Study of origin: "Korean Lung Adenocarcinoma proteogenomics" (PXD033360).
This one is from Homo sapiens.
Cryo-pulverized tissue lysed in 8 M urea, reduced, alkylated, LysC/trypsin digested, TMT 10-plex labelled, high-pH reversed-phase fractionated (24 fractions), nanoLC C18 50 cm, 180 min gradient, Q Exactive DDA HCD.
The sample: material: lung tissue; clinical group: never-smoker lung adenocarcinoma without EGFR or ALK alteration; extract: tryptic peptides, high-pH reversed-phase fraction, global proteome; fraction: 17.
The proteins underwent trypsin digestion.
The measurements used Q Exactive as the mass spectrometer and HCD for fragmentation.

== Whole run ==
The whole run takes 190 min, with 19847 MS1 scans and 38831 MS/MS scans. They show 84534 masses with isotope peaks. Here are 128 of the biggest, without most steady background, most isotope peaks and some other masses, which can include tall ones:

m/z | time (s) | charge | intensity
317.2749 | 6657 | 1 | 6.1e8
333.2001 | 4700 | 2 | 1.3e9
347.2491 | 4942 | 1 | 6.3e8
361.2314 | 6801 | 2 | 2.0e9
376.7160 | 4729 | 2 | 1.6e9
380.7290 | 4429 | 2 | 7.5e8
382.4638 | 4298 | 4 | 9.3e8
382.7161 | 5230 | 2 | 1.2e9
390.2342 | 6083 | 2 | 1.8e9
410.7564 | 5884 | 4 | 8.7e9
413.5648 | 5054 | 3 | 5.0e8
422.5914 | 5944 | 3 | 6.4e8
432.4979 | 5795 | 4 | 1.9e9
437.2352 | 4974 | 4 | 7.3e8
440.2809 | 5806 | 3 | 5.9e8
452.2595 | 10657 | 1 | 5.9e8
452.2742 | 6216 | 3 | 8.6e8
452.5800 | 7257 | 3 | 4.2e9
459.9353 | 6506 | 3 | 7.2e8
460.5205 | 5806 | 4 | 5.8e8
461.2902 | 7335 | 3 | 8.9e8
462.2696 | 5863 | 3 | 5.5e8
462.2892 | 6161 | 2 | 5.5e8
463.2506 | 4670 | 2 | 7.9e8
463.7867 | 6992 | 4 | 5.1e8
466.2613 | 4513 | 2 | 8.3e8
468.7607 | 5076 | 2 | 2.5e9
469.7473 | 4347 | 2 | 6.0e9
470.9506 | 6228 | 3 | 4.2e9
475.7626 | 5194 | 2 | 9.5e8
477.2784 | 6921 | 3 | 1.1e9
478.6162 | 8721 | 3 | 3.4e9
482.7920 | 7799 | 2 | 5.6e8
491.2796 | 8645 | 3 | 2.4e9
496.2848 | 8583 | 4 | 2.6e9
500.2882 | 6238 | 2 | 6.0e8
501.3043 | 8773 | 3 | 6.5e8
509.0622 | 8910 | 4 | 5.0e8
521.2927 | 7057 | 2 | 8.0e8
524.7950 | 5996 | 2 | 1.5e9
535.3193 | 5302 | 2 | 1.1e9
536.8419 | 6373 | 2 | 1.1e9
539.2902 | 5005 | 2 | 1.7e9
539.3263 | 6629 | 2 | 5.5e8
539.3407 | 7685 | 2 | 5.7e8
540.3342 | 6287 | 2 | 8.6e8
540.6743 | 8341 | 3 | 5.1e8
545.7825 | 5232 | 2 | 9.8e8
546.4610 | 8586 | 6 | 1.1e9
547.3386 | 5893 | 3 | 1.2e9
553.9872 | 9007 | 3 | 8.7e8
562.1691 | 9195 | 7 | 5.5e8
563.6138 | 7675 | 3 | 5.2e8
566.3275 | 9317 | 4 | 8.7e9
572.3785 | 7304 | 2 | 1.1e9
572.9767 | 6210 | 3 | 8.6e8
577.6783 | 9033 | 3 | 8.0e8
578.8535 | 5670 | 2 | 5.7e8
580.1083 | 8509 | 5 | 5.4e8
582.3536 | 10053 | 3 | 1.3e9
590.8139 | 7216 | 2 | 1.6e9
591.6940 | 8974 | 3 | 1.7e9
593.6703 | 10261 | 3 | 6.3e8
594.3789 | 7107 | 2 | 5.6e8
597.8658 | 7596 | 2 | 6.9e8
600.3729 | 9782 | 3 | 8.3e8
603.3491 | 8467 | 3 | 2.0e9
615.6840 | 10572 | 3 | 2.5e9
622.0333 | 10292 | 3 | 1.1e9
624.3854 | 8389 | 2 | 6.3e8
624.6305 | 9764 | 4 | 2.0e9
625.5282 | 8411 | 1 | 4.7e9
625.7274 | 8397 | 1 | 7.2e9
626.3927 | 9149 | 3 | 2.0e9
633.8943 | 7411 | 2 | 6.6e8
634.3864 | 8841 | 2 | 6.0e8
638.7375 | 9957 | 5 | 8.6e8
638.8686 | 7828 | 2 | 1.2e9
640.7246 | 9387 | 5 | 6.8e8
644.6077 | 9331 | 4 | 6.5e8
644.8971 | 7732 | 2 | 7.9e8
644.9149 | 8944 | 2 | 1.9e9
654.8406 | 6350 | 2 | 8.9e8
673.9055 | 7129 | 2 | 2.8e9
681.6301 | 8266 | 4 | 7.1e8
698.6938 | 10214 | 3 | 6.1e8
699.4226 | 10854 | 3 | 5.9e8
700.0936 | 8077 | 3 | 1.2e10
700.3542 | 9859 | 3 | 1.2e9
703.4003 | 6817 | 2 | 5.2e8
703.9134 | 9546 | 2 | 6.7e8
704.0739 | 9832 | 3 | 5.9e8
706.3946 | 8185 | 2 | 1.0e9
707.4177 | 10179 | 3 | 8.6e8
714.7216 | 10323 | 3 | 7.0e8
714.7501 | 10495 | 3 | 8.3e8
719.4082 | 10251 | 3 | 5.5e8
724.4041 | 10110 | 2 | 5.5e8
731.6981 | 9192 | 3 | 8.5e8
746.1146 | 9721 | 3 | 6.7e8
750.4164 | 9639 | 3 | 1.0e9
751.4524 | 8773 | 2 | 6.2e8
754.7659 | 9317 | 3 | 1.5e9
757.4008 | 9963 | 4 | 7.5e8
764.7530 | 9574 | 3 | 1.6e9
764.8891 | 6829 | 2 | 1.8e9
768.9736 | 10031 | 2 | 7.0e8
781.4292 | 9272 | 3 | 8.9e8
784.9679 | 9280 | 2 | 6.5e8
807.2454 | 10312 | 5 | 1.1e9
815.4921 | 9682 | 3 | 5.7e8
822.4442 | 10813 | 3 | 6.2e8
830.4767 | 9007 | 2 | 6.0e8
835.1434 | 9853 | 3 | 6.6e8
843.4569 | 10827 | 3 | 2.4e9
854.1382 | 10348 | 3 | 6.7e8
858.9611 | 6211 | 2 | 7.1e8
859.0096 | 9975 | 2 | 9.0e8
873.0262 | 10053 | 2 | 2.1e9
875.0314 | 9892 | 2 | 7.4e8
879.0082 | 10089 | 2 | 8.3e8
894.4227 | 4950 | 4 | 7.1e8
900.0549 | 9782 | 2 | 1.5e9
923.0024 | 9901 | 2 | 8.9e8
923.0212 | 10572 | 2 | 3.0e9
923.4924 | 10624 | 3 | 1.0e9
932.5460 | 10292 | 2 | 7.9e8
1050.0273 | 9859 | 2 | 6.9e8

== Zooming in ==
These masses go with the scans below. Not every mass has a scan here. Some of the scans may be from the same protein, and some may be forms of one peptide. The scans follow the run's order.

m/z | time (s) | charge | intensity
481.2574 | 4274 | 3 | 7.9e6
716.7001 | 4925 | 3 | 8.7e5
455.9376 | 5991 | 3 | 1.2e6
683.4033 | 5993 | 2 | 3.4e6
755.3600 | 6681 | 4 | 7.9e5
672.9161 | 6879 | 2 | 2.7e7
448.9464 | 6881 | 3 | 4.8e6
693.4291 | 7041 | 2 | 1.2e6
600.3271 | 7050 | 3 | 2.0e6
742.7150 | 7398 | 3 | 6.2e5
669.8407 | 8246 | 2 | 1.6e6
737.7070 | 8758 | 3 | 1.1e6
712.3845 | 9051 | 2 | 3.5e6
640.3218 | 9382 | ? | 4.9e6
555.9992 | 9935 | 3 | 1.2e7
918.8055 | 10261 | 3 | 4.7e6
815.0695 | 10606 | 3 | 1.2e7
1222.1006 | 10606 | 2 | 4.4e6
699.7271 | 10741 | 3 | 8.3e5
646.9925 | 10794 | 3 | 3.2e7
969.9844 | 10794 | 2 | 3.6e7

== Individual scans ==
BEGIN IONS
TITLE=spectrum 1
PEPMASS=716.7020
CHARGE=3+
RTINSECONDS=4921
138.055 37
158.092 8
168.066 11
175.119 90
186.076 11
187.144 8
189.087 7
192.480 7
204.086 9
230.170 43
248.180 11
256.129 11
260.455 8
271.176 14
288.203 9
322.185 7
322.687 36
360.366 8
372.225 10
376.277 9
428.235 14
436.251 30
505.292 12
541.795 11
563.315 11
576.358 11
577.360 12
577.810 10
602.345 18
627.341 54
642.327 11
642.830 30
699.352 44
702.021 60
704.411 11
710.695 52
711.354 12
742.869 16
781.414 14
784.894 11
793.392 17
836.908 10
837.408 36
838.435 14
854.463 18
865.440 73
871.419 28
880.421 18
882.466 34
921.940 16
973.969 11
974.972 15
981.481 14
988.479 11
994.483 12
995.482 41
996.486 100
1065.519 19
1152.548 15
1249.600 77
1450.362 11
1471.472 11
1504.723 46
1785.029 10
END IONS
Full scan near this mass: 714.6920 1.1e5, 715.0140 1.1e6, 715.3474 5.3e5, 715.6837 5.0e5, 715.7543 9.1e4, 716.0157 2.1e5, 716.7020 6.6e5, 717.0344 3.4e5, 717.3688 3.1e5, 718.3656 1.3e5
Best match: (tmt)-GNSRPGTPSAEGGSTSSTLR
Assignment confidence: 0.99
Protein: General transcription factor IIF subunit 1 (GTF2F1, P35269)
Assignments: y1-NH3+ (158.092); y1+ (175.119); int ST (189.087); cleaved tag (230.170); int PGT (256.129); y2-NH3+ (271.176); y2+ (288.203); b4++ (322.687); y3-NH3+ (372.225); y5+ (563.315); b10++ (577.810); b4-NH3+ (627.341); b11++ (642.327); b13++ (699.352); prec-H2O+++ (710.695); b14++ (742.869); b6-NH3+ (781.414); b15++ (793.392); b16++ (836.908); y9+ (865.440); b17-H2O++ (871.419); b17++ (880.421); b7-NH3+ (882.466); b18-H2O++ (921.940); y10+ (994.483); y11+ (1065.519); y12+ (1152.548); y13+ (1249.600); y16+ (1504.723)

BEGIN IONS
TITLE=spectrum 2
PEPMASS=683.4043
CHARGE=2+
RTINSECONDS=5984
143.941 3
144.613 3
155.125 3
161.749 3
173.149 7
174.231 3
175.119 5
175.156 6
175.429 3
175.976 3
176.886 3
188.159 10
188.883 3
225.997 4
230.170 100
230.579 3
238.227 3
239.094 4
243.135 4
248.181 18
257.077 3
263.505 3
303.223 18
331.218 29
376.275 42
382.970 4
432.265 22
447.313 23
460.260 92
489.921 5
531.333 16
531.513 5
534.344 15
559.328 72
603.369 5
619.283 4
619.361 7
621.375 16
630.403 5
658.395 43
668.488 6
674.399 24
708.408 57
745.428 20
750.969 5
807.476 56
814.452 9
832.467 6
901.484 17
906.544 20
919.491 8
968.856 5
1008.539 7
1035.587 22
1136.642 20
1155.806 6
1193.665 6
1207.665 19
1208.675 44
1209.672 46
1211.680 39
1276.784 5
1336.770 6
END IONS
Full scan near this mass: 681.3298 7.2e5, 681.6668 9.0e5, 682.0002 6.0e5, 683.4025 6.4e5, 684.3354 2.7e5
Best match: (tmt)-TEVVSSSAK(tmt)
Assignment confidence: 0.99
Protein: Deubiquitinating protein VCPIP1 (VCPIP1, Q96JH7)
Assignments: cleaved tag (230.170); a1+ (303.223); b1+ (331.218); y1+ (376.275); a2+ (432.265); y2+ (447.313); b2+ (460.260); a3+ (531.333); y3+ (534.344); b3+ (559.328); y4-H2O+ (603.369); y4+ (621.375); a4+ (630.403); b4+ (658.395); prec-H2O++ (674.399); y5+ (708.408); b5+ (745.428); y6+ (807.476); b6-H2O+ (814.452); b6+ (832.467); b7-H2O+ (901.484); y7+ (906.544); b7+ (919.491); y8+ (1035.587)

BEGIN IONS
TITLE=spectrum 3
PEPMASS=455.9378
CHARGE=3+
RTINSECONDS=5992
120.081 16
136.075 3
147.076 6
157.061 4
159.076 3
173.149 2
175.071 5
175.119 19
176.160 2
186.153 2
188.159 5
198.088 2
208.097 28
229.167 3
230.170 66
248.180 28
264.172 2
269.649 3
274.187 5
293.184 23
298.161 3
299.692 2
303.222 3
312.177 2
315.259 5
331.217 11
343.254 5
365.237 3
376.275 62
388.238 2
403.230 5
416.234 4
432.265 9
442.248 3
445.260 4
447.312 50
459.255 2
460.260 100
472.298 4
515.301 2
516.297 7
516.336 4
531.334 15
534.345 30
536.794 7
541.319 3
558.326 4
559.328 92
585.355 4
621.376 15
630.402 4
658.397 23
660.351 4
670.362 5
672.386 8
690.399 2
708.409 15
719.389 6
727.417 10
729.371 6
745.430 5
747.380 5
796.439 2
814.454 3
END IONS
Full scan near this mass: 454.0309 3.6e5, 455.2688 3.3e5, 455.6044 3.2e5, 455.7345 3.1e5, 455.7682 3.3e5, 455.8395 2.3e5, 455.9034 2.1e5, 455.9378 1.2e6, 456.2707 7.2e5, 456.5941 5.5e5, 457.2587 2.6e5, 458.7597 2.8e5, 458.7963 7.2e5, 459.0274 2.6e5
The same neutral mass as scan 2, in a different charge state and at about the same time. Recurring here: scan 2's b3+, b4+, b5+, y1+, y2+, y3+, y4+ and y5+.
Best match: (tmt)-TEVVSSSAK(tmt)
Assignment confidence: 0.99
Protein: Deubiquitinating protein VCPIP1 (VCPIP1, Q96JH7)
Assignments: int SS-CO (147.076); int SS-H2O (157.061); int SA (159.076); int SS (175.071); cleaved tag (230.170); a1+ (303.222); b1+ (331.217); y1+ (376.275); a2+ (432.265); b2-H2O+ (442.248); y7-NH3++ (445.260); y2+ (447.312); b2+ (460.260); y3-H2O+ (516.336); a3+ (531.334); y3+ (534.345); b3-H2O+ (541.319); b3+ (559.328); y4+ (621.376); a4+ (630.402); b4+ (658.397); y5-H2O+ (690.399); y5+ (708.409); b5-H2O+ (727.417); b5+ (745.430); b6-H2O+ (814.454)

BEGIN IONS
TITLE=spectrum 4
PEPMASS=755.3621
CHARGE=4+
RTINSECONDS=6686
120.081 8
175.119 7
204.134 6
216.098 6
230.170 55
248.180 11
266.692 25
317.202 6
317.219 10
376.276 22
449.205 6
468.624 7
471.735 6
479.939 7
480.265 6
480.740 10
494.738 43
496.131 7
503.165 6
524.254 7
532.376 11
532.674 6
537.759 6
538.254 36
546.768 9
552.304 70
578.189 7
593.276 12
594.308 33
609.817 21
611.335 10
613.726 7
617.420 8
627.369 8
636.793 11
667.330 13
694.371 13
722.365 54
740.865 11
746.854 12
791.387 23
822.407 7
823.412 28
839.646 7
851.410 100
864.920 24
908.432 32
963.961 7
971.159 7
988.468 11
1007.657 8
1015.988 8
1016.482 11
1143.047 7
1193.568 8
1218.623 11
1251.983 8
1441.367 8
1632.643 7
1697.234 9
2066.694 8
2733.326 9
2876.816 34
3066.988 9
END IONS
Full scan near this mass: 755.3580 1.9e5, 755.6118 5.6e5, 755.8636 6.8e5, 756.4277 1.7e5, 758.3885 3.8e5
Best match: (tmt)-SYNQEHSQSFTFDDAQQEDRK(tmt)
Assignment confidence: 0.99
Protein: Chaperone Ric-8A (RIC8A, Q9NPQ8)
Assignments: imm. F (120.081); int SQ (216.098); cleaved tag (230.170); y2++ (266.692); b1+ (317.202); y1+ (376.276); b2+ (480.265); b6++ (494.738); y2+ (532.376); b7++ (538.254); y7++ (552.304); b8-H2O++ (593.276); b3+ (594.308); y8++ (609.817); b9-H2O++ (636.793); y9++ (667.330); a4+ (694.371); b4+ (722.365); y10++ (740.865); y11++ (791.387); a5+ (823.412); b5+ (851.410); y12++ (864.920); y13++ (908.432); y14-NH3++ (963.961); b6+ (988.468); y15++ (1015.988); y15++ isotope (1016.482); y8+ (1218.623)

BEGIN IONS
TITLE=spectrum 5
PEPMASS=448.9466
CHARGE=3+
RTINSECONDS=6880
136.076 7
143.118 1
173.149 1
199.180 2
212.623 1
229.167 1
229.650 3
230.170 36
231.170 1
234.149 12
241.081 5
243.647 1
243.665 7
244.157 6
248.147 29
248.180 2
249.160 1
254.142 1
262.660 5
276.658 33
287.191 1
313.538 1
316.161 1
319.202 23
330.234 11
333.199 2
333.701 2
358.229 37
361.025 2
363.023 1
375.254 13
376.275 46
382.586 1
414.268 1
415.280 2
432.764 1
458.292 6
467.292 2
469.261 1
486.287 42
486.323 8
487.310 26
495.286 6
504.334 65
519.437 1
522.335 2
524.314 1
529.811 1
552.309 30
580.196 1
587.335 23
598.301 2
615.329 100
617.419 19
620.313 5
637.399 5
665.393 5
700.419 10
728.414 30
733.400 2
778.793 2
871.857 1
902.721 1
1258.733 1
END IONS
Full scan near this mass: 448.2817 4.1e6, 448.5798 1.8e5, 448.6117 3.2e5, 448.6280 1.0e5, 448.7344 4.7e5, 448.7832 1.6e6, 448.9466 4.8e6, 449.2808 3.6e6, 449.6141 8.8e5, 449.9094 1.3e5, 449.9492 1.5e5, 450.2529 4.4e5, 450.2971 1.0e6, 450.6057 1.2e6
Best match: (tmt)-QQELIQK(tmt)
Assignment confidence: 0.98
Protein: ATP-dependent DNA helicase Q1 (RECQL, P46063)
Assignments: cleaved tag (230.170); y2-NH3++ (244.157); a1+ (330.234); b1+ (358.229); y1+ (376.275); a2+ (458.292); b2-NH3+ (469.261); b2+ (486.287); y2-H2O+ (486.323); y2-NH3+ (487.310); y2+ (504.334); a3+ (587.335); b3-NH3+ (598.301); b3+ (615.329); y3+ (617.419); a4+ (700.419); b4+ (728.414)

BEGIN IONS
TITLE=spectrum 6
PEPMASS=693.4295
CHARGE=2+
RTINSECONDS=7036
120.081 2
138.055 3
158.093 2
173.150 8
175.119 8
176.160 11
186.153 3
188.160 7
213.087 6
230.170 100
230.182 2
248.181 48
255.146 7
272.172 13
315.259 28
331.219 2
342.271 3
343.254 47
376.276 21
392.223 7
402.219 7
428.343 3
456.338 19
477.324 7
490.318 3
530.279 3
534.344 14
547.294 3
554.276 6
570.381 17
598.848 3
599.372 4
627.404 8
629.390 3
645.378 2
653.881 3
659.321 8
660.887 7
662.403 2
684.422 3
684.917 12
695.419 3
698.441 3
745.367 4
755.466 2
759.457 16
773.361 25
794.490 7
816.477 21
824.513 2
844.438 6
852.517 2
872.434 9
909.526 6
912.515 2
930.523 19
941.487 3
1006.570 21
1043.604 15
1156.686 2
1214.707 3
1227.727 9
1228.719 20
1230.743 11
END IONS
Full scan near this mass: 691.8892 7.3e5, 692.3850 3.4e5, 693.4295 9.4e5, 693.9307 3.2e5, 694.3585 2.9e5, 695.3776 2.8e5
Best match: (tmt)-IINGPQGTK(tmt)
Assignment confidence: 0.99
Protein: Fibronectin type III domain-containing protein 1 (FNDC1, Q4ZHG4)
Assignments: cleaved tag (230.170); a1+ (315.259); b1+ (343.254); y1+ (376.276); a2+ (428.343); b2+ (456.338); y2+ (477.324); y3+ (534.344); b3+ (570.381); b4+ (627.404); y4-NH3+ (645.378); y4+ (662.403); prec-H2O++ (684.422); prec-NH3++ (684.917); y5+ (759.457); y6+ (816.477); b6+ (852.517); y7-H2O+ (912.515); y7+ (930.523); y8+ (1043.604)

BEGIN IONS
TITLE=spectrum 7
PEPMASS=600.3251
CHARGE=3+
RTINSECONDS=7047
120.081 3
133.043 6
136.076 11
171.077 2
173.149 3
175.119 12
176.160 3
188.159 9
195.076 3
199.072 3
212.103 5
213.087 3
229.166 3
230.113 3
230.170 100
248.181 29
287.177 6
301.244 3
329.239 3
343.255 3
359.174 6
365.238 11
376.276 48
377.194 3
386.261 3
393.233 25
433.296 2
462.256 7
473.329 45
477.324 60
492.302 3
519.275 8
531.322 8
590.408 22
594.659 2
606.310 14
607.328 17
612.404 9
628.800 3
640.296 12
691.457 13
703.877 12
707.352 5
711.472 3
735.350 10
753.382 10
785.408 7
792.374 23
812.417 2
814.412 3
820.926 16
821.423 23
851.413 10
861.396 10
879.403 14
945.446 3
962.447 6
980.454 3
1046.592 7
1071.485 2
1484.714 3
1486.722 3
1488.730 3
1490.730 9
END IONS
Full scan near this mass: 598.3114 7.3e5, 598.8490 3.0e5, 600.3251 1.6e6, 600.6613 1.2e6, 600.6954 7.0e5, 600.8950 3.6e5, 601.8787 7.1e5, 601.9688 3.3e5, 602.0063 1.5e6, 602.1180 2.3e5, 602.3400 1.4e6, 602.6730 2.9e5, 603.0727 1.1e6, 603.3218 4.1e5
Best match: (tmt)-YSC(cam)LC(cam)SAVRPK(tmt)
Assignment confidence: 0.90
Protein: E3 ubiquitin-protein ligase TRIM32 (TRIM32, Q13049)
Assignments: imm. C(cam) (133.043); imm. Y (136.076); cleaved tag (230.170); a1+ (365.238); y1+ (376.276); b1+ (393.233); b2-H2O+ (462.256); y2+ (473.329); prec-NH3+++ (594.659); y3-NH3+ (612.404); b3+ (640.296); y10++ (703.877); y4-NH3+ (711.472); b4+ (753.382); y7+ (1046.592); b7+ (1071.485)

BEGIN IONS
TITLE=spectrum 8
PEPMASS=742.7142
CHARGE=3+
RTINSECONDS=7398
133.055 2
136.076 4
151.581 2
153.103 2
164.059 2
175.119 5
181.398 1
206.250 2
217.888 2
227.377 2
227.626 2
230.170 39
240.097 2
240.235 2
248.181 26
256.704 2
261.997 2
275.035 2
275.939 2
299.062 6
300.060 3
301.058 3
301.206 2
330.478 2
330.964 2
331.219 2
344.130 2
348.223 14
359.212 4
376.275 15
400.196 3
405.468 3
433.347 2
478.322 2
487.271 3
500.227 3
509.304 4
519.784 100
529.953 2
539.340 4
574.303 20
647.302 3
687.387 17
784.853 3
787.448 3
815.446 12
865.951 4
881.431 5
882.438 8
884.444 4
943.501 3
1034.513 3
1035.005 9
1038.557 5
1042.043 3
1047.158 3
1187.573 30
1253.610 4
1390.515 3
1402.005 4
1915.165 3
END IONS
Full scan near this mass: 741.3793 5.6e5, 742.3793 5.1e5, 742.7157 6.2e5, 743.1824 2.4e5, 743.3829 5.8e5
Best match: (tmt)-ESQLQQEDPMDRYK(tmt) isolated at M+1
Assignment confidence: 0.99
Protein: Isoform 5 of Rab GTPase-activating protein 1-like (RABGAP1L, Q5R372-5) (or a close relative)
Assignments: imm. Y (136.076); cleaved tag (230.170); a1+ (331.219); y3++ (348.223); b1+ (359.212); y1+ (376.275); int PMDR (500.227); y6++ (519.784); y2+ (539.340); b3+ (574.303); b4+ (687.387); a5+ (787.448); b5+ (815.446); b6+ (943.501); y6+ (1038.557); b8+ (1187.573)

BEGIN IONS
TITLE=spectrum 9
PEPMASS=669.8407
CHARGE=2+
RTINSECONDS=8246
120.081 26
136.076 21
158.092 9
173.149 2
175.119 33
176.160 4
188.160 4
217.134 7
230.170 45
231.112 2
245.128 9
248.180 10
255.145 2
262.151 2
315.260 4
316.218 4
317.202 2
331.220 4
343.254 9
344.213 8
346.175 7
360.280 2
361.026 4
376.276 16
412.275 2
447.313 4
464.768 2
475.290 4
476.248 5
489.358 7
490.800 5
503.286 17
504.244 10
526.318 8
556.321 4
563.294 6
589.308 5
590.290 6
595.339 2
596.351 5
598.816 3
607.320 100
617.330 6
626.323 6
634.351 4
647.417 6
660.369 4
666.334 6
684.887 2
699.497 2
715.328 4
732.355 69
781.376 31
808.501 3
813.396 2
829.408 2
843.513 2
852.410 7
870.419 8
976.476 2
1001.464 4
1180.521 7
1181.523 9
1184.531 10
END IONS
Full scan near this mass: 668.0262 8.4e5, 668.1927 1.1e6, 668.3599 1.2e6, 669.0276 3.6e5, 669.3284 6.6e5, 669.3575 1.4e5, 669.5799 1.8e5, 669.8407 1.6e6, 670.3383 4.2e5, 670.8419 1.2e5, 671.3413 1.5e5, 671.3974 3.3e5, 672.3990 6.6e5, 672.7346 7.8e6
Best match: (tmt)-NC(cam)LDPFTSR
Assignment confidence: 0.90
Protein: Chaperone Ric-8A (RIC8A, Q9NPQ8)
Assignments: imm. F (120.081); y1-NH3+ (158.092); y1+ (175.119); cleaved tag (230.170); y2-NH3+ (245.128); y2+ (262.151); a1+ (316.218); b1+ (344.213); y3-NH3+ (346.175); a2+ (476.248); b2+ (504.244); y5-H2O+ (589.308); y5-NH3+ (590.290); y5+ (607.320); b3+ (617.330); b4-NH3+ (715.328); b4+ (732.355); b5+ (829.408); b6+ (976.476)

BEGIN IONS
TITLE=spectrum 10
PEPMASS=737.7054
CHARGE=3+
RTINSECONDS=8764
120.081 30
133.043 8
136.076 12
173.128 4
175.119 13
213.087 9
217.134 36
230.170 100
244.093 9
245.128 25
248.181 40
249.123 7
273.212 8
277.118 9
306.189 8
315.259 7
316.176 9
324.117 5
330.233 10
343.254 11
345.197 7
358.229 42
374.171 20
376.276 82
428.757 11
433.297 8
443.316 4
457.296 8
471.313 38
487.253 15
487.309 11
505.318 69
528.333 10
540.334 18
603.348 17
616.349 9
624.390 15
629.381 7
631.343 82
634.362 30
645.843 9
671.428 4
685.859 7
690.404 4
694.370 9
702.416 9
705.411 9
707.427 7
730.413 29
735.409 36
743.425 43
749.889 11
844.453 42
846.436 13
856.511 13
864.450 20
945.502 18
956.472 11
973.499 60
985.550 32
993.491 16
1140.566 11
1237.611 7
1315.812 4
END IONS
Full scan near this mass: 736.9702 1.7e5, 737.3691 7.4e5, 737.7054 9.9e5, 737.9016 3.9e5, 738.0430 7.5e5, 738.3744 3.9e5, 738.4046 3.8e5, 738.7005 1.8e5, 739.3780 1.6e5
Best match: (tmt)-QLC(cam)VNEPFEETEEK(tmt) isolated at M+1
Assignment confidence: 0.99
Protein: Myotubularin-related protein 10 (MTMR10, Q9NXD2)
Assignments: imm. F (120.081); imm. C(cam) (133.043); int PF-CO (217.134); cleaved tag (230.170); int NE (244.093); int PF (245.128); int FE-CO (249.123); int FE (277.118); a1+ (330.233); b1+ (358.229); int EPF (374.171); y1+ (376.276); a2+ (443.316); b2+ (471.313); y2-H2O+ (487.309); y2+ (505.318); a3+ (603.348); y3-H2O+ (616.349); b3+ (631.343); y3+ (634.362); a4+ (702.416); b4+ (730.413); y4+ (735.409); b5+ (844.453); y5-H2O+ (846.436); y5+ (864.450); a6+ (945.502); b6-NH3+ (956.472); b6+ (973.499); y6+ (993.491); y7+ (1140.566); y8+ (1237.611)

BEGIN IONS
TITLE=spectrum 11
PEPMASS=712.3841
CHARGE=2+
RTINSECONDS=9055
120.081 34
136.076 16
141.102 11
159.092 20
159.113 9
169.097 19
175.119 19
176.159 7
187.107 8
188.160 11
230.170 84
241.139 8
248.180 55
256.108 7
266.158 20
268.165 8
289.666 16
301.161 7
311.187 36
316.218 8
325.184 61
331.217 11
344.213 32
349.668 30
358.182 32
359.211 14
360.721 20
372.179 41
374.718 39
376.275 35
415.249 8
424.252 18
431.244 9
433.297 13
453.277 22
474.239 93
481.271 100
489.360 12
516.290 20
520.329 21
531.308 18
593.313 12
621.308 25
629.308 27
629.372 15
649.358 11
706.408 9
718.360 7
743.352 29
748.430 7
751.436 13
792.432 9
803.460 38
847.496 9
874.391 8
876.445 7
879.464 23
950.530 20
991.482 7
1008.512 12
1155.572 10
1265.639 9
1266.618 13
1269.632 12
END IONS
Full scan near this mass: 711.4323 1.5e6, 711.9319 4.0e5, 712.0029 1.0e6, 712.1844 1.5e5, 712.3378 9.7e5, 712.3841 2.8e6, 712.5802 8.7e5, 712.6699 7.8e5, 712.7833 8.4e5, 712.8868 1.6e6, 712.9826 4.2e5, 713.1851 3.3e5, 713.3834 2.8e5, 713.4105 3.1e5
Best match: (tmt)-EDFPWSGK(tmt)
Assignment confidence: 0.99
Protein: ATP-dependent DNA helicase Q1 (RECQL, P46063)
Assignments: imm. F (120.081); imm. W (159.092); cleaved tag (230.170); a1+ (331.217); b1+ (359.211); y1+ (376.275); y2+ (433.297); b2+ (474.239); y3+ (520.329); a3+ (593.313); b3+ (621.308); y4+ (706.408); b4+ (718.360); y5+ (803.460); y6+ (950.530)

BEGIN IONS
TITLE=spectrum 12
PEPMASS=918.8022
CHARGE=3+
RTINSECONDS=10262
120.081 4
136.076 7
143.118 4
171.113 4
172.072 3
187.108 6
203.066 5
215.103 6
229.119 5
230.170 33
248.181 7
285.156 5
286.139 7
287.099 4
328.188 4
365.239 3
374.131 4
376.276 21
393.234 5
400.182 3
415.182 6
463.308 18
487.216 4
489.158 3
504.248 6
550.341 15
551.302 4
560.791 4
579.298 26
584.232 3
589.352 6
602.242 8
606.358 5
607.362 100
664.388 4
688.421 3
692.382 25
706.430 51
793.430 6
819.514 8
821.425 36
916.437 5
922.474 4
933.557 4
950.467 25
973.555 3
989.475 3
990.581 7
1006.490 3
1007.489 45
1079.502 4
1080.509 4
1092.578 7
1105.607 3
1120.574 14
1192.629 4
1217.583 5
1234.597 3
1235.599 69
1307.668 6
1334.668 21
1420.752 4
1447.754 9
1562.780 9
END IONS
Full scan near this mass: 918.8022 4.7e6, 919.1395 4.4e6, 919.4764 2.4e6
Best match: (tmt)-YGELEEGIDVLDSDGNLVGSSK(tmt)
Assignment confidence: 0.90
Protein: Sideroflexin-5 (SFXN5, Q8TD22)
Assignments: imm. Y (136.076); int GI-CO (143.118); int GI (171.113); int GN (172.072); int DV-CO (187.108); int DS (203.066); int DV (215.103); int ID (229.119); cleaved tag (230.170); int GNL (285.156); int GID (286.139); int DGN (287.099); int IDV (328.188); a1+ (365.239); int SDGN (374.131); y1+ (376.276); b1+ (393.234); int DGNL (400.182); int EGID (415.182); y2+ (463.308); y3+ (550.341); a3+ (551.302); b3+ (579.298); y4-H2O+ (589.352); y4+ (607.362); a4+ (664.388); y5-H2O+ (688.421); b4+ (692.382); y5+ (706.430); a5+ (793.430); y6+ (819.514); b5+ (821.425); a6+ (922.474); y7+ (933.557); b6+ (950.467); y8-NH3+ (973.555); b7-H2O+ (989.475); y8+ (990.581); b7+ (1007.489); a8+ (1092.578); y9+ (1105.607); b8+ (1120.574); y10+ (1192.629); b9-H2O+ (1217.583); b9+ (1235.599); y11+ (1307.668); b10+ (1334.668); y12+ (1420.752); b11+ (1447.754); b12+ (1562.780)

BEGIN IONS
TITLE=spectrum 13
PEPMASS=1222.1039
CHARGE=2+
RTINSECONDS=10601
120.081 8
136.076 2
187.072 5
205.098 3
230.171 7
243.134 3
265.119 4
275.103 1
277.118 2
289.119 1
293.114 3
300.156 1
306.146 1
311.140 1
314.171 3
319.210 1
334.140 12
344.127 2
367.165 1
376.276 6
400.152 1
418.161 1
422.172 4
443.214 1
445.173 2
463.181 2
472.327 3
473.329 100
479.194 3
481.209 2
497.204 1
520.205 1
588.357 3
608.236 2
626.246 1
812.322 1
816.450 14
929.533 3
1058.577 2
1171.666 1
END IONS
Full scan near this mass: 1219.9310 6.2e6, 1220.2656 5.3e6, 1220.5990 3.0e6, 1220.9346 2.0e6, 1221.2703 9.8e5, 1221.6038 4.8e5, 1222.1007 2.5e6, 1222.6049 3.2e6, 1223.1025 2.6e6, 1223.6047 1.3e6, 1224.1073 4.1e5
Best match: EYFGEFGEIEAIELPMDPK(tmt)
Assignment confidence: 0.99
Protein: Heterogeneous nuclear ribonucleoprotein A/B (HNRNPAB, Q99729)
Assignments: imm. F (120.081); imm. Y (136.076); int GE (187.072); int FG (205.098); cleaved tag (230.171); int EI (243.134); a2+ (265.119); b2-H2O+ (275.103); int EF (277.118); b2+ (293.114); int GEI (300.156); int YF (311.140); int IEA (314.171); int FGE (334.140); int PMD (344.127); y1+ (376.276); b3-H2O+ (422.172); int EIEA (443.214); int EFGE (463.181); y2+ (473.329); b4-H2O+ (479.194); int FGEF (481.209); b4+ (497.204); y3+ (588.357); b5-H2O+ (608.236); b5+ (626.246); b7-H2O+ (812.322); y5+ (816.450); y6+ (929.533); y7+ (1058.577); y8+ (1171.666)

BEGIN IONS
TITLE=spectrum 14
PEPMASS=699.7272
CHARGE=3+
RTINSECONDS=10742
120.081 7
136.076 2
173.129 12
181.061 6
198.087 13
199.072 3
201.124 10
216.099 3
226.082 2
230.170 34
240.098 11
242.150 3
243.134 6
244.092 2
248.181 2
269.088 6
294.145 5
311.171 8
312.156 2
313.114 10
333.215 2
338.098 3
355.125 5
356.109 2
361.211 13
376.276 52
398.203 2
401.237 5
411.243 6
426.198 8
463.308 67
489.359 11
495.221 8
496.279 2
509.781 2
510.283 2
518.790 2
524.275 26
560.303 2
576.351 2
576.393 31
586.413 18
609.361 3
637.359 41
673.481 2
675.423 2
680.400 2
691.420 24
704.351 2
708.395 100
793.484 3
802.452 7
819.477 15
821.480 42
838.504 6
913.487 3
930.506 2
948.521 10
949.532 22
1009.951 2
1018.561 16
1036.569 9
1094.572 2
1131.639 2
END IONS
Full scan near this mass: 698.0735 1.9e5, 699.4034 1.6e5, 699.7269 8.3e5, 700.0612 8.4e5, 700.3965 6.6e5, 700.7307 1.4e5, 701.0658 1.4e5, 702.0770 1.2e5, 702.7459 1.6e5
Best match: (tmt)-MYLALQSLEQDLSK(tmt)
Assignment confidence: 0.99
Protein: Mediator of RNA polymerase II transcription subunit 1 (MED1, Q15648)
Assignments: imm. Y (136.076); int SL-CO (173.129); int QS-H2O (198.087); int SL (201.124); int QS (216.099); cleaved tag (230.170); int LQ (242.150); int LE (243.134); int QD (244.092); a1+ (333.215); b1+ (361.211); y1+ (376.276); y5-H2O++ (401.237); y2+ (463.308); a2+ (496.279); b2+ (524.275); y3+ (576.393); a3+ (609.361); b3+ (637.359); a4+ (680.400); y4+ (691.420); b4+ (708.395); a5+ (793.484); y5-NH3+ (802.452); y5+ (819.477); b5+ (821.480); y6-H2O+ (930.506); y6+ (948.521); b6+ (949.532); b7-H2O+ (1018.561); b7+ (1036.569); b8-H2O+ (1131.639)

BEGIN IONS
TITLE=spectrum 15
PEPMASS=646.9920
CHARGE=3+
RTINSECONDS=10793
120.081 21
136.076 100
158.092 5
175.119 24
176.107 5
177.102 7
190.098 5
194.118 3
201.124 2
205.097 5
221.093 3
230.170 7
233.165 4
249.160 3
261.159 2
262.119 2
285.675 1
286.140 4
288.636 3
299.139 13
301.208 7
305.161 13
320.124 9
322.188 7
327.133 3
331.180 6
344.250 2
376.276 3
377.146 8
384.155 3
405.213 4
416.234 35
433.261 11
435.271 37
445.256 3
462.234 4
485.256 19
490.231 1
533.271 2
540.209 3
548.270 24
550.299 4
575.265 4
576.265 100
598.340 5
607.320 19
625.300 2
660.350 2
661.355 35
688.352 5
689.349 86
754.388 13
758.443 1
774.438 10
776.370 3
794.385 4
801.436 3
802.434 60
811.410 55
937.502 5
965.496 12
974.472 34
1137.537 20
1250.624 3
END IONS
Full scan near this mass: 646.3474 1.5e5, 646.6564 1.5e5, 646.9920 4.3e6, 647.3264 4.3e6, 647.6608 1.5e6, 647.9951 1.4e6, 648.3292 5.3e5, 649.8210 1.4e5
Best match: (tmt)-ADC(cam)ILYYGFGDIFR
Assignment confidence: 0.99
Protein: ATP-dependent DNA helicase Q1 (RECQL, P46063)
Assignments: imm. F (120.081); imm. Y (136.076); y1-NH3+ (158.092); y1+ (175.119); int GF-CO (177.102); int GF (205.097); int YG (221.093); cleaved tag (230.170); int IF-CO (233.165); int IF (261.159); int GFG (262.119); int GDI (286.140); int YY-CO (299.139); b1+ (301.208); y2-NH3+ (305.161); int FGD (320.124); y2+ (322.188); int YY (327.133); int GFGD (377.146); int YYG (384.155); b2+ (416.234); y3+ (435.271); y4-NH3+ (533.271); a3+ (548.270); y4+ (550.299); b3+ (576.265); y5+ (607.320); a4+ (661.355); b4+ (689.349); y6+ (754.388); a5+ (774.438); y7-NH3+ (794.385); b5+ (802.434); y7+ (811.410); a6+ (937.502); b6+ (965.496); y8+ (974.472); y9+ (1137.537); y10+ (1250.624)

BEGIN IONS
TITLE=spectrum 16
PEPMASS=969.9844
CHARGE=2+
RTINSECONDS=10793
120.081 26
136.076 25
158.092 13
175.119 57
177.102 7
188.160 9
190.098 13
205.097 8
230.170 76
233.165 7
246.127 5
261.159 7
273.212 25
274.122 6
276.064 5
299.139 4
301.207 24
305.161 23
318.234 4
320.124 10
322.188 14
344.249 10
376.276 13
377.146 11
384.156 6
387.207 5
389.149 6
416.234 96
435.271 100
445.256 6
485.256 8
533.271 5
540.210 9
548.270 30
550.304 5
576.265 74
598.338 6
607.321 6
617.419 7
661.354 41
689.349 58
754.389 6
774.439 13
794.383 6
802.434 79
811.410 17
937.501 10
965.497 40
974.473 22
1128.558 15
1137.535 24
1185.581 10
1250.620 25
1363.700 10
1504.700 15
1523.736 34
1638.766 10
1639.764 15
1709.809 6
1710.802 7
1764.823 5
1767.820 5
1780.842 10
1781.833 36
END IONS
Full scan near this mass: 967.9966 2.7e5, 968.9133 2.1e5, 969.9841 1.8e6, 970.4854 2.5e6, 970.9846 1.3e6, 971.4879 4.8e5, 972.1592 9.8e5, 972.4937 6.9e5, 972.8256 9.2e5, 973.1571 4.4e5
The same neutral mass as scan 15, at another charge and at about the same time. The peaks in common include that scan's y3+, y4+, y5+, y6+, y7+, y8+, y9+ and y10+.
Best match: (tmt)-ADC(cam)ILYYGFGDIFR
Assignment confidence: 0.99
Protein: ATP-dependent DNA helicase Q1 (RECQL, P46063)
Assignments: imm. F (120.081); imm. Y (136.076); y1-NH3+ (158.092); y1+ (175.119); int GF-CO (177.102); int GF (205.097); cleaved tag (230.170); int IF-CO (233.165); int C(cam)I-CO (246.127); int IF (261.159); a1+ (273.212); int C(cam)I (274.122); int DC(cam) (276.064); b1+ (301.207); y2-NH3+ (305.161); int FGD (320.124); y2+ (322.188); int GFGD (377.146); int YYG (384.156); int C(cam)IL (387.207); int DC(cam)I (389.149); b2+ (416.234); y3+ (435.271); y4-NH3+ (533.271); a3+ (548.270); y4+ (550.304); b3+ (576.265); y5+ (607.321); a4+ (661.354); b4+ (689.349); y6+ (754.389); a5+ (774.439); y7-NH3+ (794.383); b5+ (802.434); y7+ (811.410); a6+ (937.501); b6+ (965.497); y8+ (974.473); b7+ (1128.558); y9+ (1137.535); b8+ (1185.581); y10+ (1250.620); y11+ (1363.700); b11+ (1504.700); y12+ (1523.736); y13+ (1638.766); y13+ isotope (1639.764)

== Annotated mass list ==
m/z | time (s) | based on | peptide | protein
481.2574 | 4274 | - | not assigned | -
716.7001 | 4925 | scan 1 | (tmt)-GNSRPGTPSAEGGSTSSTLR | GTF2F1
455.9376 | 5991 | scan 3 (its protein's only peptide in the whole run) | (tmt)-TEVVSSSAK(tmt) | VCPIP1 (rests on one peptide)
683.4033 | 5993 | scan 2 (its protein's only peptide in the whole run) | (tmt)-TEVVSSSAK(tmt) | VCPIP1 (rests on one peptide)
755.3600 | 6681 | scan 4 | (tmt)-SYNQEHSQSFTFDDAQQEDRK(tmt) | RIC8A
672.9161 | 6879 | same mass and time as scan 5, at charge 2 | (tmt)-QQELIQK(tmt) | RECQL
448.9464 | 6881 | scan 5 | (tmt)-QQELIQK(tmt) | RECQL
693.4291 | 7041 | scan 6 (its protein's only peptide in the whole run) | (tmt)-IINGPQGTK(tmt) | FNDC1 (rests on one peptide)
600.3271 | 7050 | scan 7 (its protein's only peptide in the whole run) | (tmt)-YSC(cam)LC(cam)SAVRPK(tmt) | TRIM32 (rests on one peptide)
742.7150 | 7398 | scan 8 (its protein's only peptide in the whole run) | (tmt)-ESQLQQEDPMDRYK(tmt) isolated at M+1 | RABGAP1L (or a close relative) (rests on one peptide)
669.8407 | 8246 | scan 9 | (tmt)-NC(cam)LDPFTSR | RIC8A
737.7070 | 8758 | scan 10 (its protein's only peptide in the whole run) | (tmt)-QLC(cam)VNEPFEETEEK(tmt) isolated at M+1 | MTMR10 (rests on one peptide)
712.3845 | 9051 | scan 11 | (tmt)-EDFPWSGK(tmt) | RECQL
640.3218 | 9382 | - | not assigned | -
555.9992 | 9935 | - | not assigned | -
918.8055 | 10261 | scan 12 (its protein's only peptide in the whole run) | (tmt)-YGELEEGIDVLDSDGNLVGSSK(tmt) | SFXN5 (rests on one peptide)
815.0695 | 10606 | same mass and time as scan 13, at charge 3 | EYFGEFGEIEAIELPMDPK(tmt) | HNRNPAB
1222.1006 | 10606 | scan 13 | EYFGEFGEIEAIELPMDPK(tmt) | HNRNPAB
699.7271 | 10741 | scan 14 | (tmt)-MYLALQSLEQDLSK(tmt) | MED1
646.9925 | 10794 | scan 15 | (tmt)-ADC(cam)ILYYGFGDIFR | RECQL
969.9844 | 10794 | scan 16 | (tmt)-ADC(cam)ILYYGFGDIFR | RECQL

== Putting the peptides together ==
- Scans 4 and 9: 2 peptides of Chaperone Ric-8A (RIC8A, Q9NPQ8). These scans cover residues 24-44 and 78-86 of its 531 residues.
- Scans 5, 11, 15 and 16: 3 peptides of ATP-dependent DNA helicase Q1 (RECQL, P46063). These scans cover residues 32-38, 71-78 and 412-425 of its 649 residues.